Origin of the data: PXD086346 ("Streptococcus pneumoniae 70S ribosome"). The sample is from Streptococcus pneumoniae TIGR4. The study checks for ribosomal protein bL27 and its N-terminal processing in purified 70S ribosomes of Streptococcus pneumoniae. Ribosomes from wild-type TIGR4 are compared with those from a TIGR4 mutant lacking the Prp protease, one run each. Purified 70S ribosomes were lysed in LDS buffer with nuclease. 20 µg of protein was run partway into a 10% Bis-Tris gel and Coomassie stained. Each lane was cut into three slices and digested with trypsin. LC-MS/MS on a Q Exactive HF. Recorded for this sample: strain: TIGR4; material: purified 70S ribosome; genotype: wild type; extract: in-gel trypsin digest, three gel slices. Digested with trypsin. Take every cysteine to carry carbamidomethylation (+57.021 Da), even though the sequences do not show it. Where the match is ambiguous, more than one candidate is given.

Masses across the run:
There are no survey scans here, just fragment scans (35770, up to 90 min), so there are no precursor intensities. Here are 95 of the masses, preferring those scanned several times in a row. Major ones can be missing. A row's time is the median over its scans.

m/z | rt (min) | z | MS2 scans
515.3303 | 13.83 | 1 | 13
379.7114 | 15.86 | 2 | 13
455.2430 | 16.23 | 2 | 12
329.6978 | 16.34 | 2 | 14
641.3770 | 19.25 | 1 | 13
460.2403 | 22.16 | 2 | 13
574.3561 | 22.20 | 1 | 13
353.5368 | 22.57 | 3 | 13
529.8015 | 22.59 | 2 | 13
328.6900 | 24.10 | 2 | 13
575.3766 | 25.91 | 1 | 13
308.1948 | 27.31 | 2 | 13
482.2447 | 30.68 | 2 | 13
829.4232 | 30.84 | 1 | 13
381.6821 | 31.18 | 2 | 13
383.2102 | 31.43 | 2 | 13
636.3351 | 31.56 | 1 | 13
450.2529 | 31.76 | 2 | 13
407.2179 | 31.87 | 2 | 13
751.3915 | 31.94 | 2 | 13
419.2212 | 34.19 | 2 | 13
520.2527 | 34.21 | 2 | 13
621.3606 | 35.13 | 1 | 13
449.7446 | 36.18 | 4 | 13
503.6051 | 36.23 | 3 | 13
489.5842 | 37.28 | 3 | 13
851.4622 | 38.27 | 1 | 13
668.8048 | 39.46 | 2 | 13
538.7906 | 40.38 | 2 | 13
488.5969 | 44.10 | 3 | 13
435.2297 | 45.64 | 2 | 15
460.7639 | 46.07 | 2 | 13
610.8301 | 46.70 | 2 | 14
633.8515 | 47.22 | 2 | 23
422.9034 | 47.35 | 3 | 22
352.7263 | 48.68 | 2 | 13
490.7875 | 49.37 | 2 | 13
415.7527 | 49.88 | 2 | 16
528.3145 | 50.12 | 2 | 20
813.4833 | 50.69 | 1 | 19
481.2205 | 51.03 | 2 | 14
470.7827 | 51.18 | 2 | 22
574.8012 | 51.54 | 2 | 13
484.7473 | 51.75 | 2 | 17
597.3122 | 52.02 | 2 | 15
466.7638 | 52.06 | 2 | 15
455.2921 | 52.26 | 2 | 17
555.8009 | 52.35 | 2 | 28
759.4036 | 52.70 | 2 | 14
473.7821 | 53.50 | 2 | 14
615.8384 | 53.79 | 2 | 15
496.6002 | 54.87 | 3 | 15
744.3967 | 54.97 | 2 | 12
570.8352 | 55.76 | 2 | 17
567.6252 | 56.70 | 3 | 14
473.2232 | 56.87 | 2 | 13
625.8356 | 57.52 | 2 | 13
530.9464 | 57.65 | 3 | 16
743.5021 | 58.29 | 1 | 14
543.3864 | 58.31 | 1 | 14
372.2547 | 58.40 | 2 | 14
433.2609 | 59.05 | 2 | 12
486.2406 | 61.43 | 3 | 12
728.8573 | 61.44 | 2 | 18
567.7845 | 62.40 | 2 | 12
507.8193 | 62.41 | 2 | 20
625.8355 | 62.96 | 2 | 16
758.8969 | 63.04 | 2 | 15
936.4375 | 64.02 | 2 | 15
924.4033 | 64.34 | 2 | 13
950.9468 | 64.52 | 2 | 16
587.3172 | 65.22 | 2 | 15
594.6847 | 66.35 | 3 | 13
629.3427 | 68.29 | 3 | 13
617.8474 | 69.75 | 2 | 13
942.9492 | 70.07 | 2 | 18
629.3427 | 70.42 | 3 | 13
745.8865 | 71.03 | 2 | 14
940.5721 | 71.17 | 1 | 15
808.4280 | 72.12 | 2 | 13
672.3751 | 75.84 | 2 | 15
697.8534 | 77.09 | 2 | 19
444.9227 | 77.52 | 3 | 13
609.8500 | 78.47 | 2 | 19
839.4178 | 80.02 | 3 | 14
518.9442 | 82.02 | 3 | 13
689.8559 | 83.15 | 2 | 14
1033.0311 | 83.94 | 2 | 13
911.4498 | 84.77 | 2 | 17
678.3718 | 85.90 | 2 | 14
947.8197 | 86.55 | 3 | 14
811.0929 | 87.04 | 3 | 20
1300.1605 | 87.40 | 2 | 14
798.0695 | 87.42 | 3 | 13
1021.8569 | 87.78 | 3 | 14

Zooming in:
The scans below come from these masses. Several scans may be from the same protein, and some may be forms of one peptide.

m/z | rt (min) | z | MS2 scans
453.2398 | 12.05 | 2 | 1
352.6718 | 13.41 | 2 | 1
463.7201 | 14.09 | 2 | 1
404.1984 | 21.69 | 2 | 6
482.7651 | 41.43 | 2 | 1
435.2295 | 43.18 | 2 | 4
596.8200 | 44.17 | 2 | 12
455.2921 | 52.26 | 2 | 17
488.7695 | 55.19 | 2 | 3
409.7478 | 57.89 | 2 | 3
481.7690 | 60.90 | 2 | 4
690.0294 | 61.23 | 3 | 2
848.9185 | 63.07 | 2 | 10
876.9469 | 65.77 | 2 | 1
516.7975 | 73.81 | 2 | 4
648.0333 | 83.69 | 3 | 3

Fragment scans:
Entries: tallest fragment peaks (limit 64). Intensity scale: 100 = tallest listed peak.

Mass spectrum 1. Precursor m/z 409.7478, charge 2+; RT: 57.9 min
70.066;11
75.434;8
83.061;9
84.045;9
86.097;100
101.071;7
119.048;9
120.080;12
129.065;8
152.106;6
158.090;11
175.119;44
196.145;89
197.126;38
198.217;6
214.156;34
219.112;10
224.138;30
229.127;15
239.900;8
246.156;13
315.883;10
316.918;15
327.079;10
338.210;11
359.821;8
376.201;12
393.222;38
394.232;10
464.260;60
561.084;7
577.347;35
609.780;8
Peptide matches:
* QLLAFAR (prob. 0.99)
From: Putative ABC transporter ATP-binding protein exp8 (exp8, P35598)
Fragment annotation:
m/z 86.10: immonium L/I
m/z 464.26: y4
m/z 175.12: y1
m/z 393.22: y3
m/z 577.35: y5
m/z 214.16: a2
m/z 224.14: b2-H2O
m/z 229.13: y2-NH3
m/z 246.16: y2
m/z 120.08: immonium F
m/z 376.20: y3-NH3
m/z 338.21: b3-NH3
m/z 158.09: y1-NH3
m/z 219.11: AF internal
m/z 84.05: immonium Q-NH3
m/z 101.07: a1

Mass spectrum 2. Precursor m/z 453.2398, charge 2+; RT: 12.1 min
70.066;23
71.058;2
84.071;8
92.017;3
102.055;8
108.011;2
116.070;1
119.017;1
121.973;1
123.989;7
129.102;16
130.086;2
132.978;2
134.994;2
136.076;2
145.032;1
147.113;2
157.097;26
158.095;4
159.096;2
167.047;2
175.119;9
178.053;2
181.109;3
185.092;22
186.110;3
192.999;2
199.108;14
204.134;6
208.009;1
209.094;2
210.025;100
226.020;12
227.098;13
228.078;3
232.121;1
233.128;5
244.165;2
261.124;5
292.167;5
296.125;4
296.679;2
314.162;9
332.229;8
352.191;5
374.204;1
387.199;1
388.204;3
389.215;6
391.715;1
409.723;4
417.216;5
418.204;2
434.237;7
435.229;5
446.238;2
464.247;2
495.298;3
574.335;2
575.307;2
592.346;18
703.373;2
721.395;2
Peptide matches:
* SPEPYKGK (prob. 0.99)
From: Large ribosomal subunit protein uL6 (rplF, Q97SU7)
Fragment annotation:
m/z 157.10: a2
m/z 70.07: immonium P
m/z 185.09: b2
m/z 592.35: y5
m/z 129.10: y1-H2O
m/z 102.06: immonium E
m/z 332.23: y3
m/z 204.13: y2
m/z 352.19: y6-H2O^2
m/z 409.72: y7^2
m/z 296.13: b3-H2O
m/z 495.30: y4
m/z 136.08: immonium Y
m/z 703.37: y6-H2O
m/z 147.11: y1
m/z 296.68: y5^2
m/z 721.40: y6
m/z 446.24: PYKG internal
m/z 130.09: y1-NH3

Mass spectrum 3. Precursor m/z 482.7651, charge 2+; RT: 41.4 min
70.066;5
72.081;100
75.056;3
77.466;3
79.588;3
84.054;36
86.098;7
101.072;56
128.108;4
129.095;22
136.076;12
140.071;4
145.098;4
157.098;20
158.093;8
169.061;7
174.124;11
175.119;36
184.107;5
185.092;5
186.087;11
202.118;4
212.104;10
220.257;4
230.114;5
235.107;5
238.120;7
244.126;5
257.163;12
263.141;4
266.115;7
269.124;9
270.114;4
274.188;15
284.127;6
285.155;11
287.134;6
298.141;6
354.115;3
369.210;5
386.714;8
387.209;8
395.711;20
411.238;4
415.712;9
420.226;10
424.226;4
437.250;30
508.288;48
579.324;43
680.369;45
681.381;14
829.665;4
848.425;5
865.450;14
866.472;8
Peptide matches:
* VGQTAAYVR (prob. 0.99)
From: Large ribosomal subunit protein uL6 (rplF, Q97SU7)
Fragment annotation:
m/z 72.08: immonium V
m/z 101.07: immonium Q
m/z 508.29: y4
m/z 680.37: y6
m/z 579.32: y5
m/z 175.12: y1
m/z 437.25: y3
m/z 157.10: b2
m/z 395.71: y7-H2O^2
m/z 274.19: y2
m/z 865.45: y8
m/z 257.16: a3
m/z 136.08: immonium Y
m/z 186.09: GQ internal
m/z 285.16: b3
m/z 212.10: QT-H2O internal
m/z 420.23: y3-NH3
m/z 269.12: GQT-H2O internal
m/z 158.09: y1-NH3
m/z 287.13: GQT internal
m/z 848.43: y8-NH3
m/z 235.11: AY internal
m/z 230.11: QT internal
m/z 263.14: YV internal
m/z 202.12: QT-CO internal
m/z 424.23: y8-H2O^2

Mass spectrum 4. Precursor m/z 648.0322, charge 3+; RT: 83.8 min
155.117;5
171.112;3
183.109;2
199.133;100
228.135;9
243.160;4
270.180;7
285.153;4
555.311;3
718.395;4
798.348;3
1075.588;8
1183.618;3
Peptide matches:
* NIGLVLQEPFLYHGTIK (prob. 0.90)
From: Putative ABC transporter ATP-binding protein exp8 (exp8, P35598)
Fragment annotation:
m/z 228.14: b2
m/z 1075.59: y9
m/z 285.15: b3
m/z 718.40: y6

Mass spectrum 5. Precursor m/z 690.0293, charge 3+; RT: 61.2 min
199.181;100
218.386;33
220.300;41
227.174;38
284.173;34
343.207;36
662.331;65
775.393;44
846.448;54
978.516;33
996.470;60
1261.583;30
Peptide matches:
* IIESGTHEELLALGGTYHK (prob. 0.90)
From: Putative ABC transporter ATP-binding protein exp8 (exp8, P35598)
Fragment annotation:
m/z 199.18: a2
m/z 662.33: y6
m/z 996.47: b9
m/z 846.45: y8
m/z 227.17: b2
m/z 284.17: y2

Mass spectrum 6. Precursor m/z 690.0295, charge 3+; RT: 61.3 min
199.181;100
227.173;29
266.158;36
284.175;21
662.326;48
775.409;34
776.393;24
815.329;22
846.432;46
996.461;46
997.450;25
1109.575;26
Same precursor as scan 5 and at about the same time. Shared peaks include that scan's b2, b9, y2, y6 and y8.
Peptide matches:
* IIESGTHEELLALGGTYHK (prob. 0.90)
From: Putative ABC transporter ATP-binding protein exp8 (exp8, P35598)
Fragment annotation:
m/z 199.18: a2
m/z 662.33: y6
m/z 846.43: y8
m/z 996.46: b9
m/z 266.16: y2-H2O
m/z 775.41: y7
m/z 227.17: b2
m/z 776.39: y14-NH3^2
m/z 284.18: y2

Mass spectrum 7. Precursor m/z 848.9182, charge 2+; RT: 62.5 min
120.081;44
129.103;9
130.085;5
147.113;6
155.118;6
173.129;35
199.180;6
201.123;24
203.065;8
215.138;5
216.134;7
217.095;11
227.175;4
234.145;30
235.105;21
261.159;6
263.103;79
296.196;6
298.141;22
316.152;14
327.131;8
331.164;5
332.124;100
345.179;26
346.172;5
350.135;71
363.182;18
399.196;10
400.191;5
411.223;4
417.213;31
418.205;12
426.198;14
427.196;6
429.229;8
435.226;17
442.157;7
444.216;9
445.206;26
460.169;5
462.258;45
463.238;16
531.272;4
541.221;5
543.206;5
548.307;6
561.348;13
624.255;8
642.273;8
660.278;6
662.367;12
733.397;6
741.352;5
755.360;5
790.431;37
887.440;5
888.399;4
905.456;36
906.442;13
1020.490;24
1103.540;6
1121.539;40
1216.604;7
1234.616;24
Peptide matches: unidentified

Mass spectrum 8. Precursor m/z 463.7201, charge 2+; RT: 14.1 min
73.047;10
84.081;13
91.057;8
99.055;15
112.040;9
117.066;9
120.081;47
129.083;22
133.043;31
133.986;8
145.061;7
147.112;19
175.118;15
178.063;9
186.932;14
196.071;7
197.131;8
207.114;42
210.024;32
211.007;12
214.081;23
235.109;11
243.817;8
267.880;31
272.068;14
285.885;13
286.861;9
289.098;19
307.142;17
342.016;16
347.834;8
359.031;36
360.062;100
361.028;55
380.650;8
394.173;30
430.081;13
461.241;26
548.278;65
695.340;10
Peptide matches:
* GSSFSTGQR (prob. 0.99)
From: Putative ABC transporter ATP-binding protein exp8 (exp8, P35598)
Fragment annotation:
m/z 548.28: y5
m/z 120.08: immonium F
m/z 461.24: y4
m/z 214.08: b3-H2O
m/z 175.12: y1
m/z 695.34: y6
m/z 117.07: a2
m/z 145.06: b2

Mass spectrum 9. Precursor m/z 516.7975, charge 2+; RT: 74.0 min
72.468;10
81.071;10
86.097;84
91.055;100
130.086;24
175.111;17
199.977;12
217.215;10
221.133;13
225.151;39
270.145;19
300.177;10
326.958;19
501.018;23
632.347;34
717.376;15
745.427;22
Peptide matches:
* SSIINVLMR (prob. 0.90)
From: Putative ABC transporter ATP-binding protein exp8 (exp8, P35598)
Fragment annotation:
m/z 86.10: immonium L/I
m/z 632.35: y5
m/z 745.43: y6
m/z 270.15: b3-H2O

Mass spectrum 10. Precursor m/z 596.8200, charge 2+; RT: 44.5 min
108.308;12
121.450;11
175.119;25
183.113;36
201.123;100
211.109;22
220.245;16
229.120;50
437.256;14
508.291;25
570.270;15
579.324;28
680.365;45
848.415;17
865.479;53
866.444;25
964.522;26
Against scan 3, this peptide measures about 228.11 Da heavier. The peaks in common include scan 3's y1, y3, y4, y5 and y6.
Peptide matches:
* EVVGQTAAYVR (prob. 0.99)
From: Large ribosomal subunit protein uL6 (rplF, Q97SU7)
Fragment annotation:
m/z 201.12: a2
m/z 229.12: b2
m/z 680.37: y6
m/z 579.32: y5
m/z 964.52: y9
m/z 508.29: y4
m/z 175.12: y1
m/z 211.11: b2-H2O
m/z 848.42: y8-NH3
m/z 437.26: y3

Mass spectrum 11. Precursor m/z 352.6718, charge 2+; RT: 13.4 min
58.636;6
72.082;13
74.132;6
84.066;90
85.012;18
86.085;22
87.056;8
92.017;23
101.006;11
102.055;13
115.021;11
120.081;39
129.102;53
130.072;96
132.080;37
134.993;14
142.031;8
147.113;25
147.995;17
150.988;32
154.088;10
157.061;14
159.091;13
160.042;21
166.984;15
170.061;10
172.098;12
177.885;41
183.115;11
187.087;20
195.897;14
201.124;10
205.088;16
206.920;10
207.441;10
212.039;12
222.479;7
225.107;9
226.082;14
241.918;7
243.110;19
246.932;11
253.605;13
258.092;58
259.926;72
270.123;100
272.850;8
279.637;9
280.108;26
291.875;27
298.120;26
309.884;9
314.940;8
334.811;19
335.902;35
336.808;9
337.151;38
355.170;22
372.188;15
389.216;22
Peptide matches: no reliable match

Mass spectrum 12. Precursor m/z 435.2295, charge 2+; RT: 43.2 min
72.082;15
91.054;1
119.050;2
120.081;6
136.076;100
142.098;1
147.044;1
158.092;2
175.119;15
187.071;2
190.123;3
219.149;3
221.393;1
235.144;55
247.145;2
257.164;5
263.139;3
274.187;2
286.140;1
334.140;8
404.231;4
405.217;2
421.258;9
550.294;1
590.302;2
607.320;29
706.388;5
Peptide matches:
* YVGEFVR (prob. 0.99)
From: Large ribosomal subunit protein uL6 (rplF, Q97SU7)
Fragment annotation:
m/z 136.08: immonium Y
m/z 235.14: a2
m/z 607.32: y5
m/z 175.12: y1
m/z 72.08: immonium V
m/z 421.26: y3
m/z 334.14: GEF internal
m/z 120.08: immonium F
m/z 257.16: y2-NH3
m/z 706.39: y6
m/z 404.23: y3-NH3
m/z 263.14: b2
m/z 219.15: FV-CO internal
m/z 158.09: y1-NH3
m/z 187.07: GE internal
m/z 247.15: FV internal
m/z 274.19: y2
m/z 550.29: y4
m/z 286.14: VGE internal

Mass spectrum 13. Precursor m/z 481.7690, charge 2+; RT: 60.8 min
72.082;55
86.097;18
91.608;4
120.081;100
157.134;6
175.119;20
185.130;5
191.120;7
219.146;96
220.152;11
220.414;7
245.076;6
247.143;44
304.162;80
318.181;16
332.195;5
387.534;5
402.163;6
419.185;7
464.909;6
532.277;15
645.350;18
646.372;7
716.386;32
Peptide matches:
* VFALIDER (prob. 0.99)
From: Putative ABC transporter ATP-binding protein exp8 (exp8, P35598)
Fragment annotation:
m/z 120.08: immonium F
m/z 219.15: a2
m/z 304.16: y2
m/z 72.08: immonium V
m/z 247.14: b2
m/z 716.39: y6
m/z 175.12: y1
m/z 645.35: y5
m/z 86.10: immonium L/I
m/z 318.18: b3
m/z 532.28: y4
m/z 419.19: y3
m/z 157.13: AL-CO internal
m/z 245.08: DE internal
m/z 402.16: y3-NH3
m/z 332.20: FAL internal
m/z 185.13: AL internal

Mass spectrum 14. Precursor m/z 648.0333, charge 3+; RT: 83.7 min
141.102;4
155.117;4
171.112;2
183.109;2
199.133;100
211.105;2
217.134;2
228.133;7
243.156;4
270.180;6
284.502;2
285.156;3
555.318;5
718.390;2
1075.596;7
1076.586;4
The same precursor as scan 4 and at about the same time. Recurring here: that scan's b2, b3, y6 and y9.
Peptide matches:
* NIGLVLQEPFLYHGTIK (prob. 0.90)
From: Putative ABC transporter ATP-binding protein exp8 (exp8, P35598)
Fragment annotation:
m/z 228.13: b2
m/z 1075.60: y9
m/z 285.16: b3
m/z 211.11: b2-NH3
m/z 718.39: y6

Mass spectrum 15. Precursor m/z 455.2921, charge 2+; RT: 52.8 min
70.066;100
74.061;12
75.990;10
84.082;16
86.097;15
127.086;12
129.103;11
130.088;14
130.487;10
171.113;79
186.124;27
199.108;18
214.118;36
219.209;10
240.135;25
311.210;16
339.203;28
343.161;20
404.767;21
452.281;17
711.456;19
Peptide matches: no peptide assigned

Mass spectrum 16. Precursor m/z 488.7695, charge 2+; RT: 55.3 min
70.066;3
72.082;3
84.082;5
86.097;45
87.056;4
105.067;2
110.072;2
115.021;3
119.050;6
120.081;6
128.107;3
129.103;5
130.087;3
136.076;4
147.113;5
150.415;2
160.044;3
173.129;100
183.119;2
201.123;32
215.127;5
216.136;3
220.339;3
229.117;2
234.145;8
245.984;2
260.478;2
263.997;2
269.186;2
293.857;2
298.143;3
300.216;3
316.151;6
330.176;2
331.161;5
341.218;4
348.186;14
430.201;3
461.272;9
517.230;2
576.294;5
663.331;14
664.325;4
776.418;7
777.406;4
Peptide matches:
* SLLSDINSK (prob. 0.99)
From: Putative ABC transporter ATP-binding protein exp8 (exp8, P35598)
Fragment annotation:
m/z 173.13: a2
m/z 86.10: immonium L/I
m/z 201.12: b2
m/z 663.33: y6
m/z 348.19: y3
m/z 461.27: y4
m/z 234.15: y2
m/z 776.42: y7
m/z 316.15: LSD internal
m/z 576.29: y5
m/z 129.10: y1-H2O
m/z 147.11: y1
m/z 84.08: immonium K-NH3
m/z 331.16: y3-NH3
m/z 87.06: immonium N
m/z 130.09: y1-NH3
m/z 216.14: y2-H2O
m/z 330.18: y3-H2O
m/z 229.12: DI internal

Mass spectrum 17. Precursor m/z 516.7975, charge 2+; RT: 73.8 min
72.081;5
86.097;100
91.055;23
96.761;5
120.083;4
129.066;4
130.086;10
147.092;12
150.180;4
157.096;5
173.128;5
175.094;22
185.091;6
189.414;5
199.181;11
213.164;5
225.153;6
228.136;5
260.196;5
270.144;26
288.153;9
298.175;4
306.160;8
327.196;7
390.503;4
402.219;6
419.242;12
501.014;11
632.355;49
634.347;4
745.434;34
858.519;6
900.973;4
Peptide matches:
* SSIINVLMR (prob. 0.99)
From: Putative ABC transporter ATP-binding protein exp8 (exp8, P35598)
Fragment annotation:
m/z 86.10: immonium L/I
m/z 632.36: y5
m/z 745.43: y6
m/z 270.14: b3-H2O
m/z 419.24: y3
m/z 288.15: b3
m/z 306.16: y2
m/z 402.22: y3-NH3
m/z 858.52: y7
m/z 72.08: immonium V

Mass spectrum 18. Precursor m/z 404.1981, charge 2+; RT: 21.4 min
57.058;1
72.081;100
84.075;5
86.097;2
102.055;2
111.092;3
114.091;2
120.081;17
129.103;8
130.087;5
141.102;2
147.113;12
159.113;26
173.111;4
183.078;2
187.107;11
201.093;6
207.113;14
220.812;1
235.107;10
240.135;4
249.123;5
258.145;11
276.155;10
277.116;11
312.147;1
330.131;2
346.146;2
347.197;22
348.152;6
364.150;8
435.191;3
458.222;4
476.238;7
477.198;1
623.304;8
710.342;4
Peptide matches: unassigned

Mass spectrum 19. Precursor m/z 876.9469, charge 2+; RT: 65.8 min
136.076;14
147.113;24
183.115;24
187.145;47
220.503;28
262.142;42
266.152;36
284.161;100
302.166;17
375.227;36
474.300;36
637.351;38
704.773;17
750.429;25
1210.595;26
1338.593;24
Peptide matches:
* LSTIQDANCIYVLDK (prob. 0.99)
From: Putative ABC transporter ATP-binding protein exp8 (exp8, P35598)
Fragment annotation:
m/z 284.16: b3-H2O
m/z 262.14: y2
m/z 637.35: y5
m/z 375.23: y3
m/z 474.30: y4
m/z 1210.60: y10
m/z 750.43: y6
m/z 147.11: y1
m/z 183.12: b2-H2O
m/z 302.17: b3
m/z 136.08: immonium Y

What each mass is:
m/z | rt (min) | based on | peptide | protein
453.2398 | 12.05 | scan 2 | SPEPYKGK | rplF
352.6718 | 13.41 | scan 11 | no label | -
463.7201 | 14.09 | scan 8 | GSSFSTGQR | exp8
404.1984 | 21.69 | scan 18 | no label | -
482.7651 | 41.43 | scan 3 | VGQTAAYVR | rplF
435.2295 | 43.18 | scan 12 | YVGEFVR | rplF
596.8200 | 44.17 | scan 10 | EVVGQTAAYVR | rplF
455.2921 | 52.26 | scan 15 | no label | -
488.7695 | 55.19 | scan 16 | SLLSDINSK | exp8
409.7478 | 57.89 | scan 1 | QLLAFAR | exp8
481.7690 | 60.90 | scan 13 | VFALIDER | exp8
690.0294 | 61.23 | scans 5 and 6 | IIESGTHEELLALGGTYHK | exp8
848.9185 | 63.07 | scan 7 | no label | -
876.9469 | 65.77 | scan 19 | LSTIQDANCIYVLDK | exp8
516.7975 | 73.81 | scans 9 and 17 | SSIINVLMR | exp8
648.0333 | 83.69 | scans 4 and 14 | NIGLVLQEPFLYHGTIK | exp8

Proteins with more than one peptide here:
- Scans 1, 4, 5, 6, 8, 9, 13, 14, 16, 17 and 19: 8 peptides of Putative ABC transporter ATP-binding protein exp8 (exp8, P35598). These scans cover residues 195-203, 316-323, 381-389, 416-432, 474-489, 535-549 and 552-570 of its 583 residues.
- Scans 2, 3, 10 and 12: 4 peptides of Large ribosomal subunit protein uL6 (rplF, Q97SU7). These scans cover residues 139-149, 153-160 and 164-170 of its 178 residues.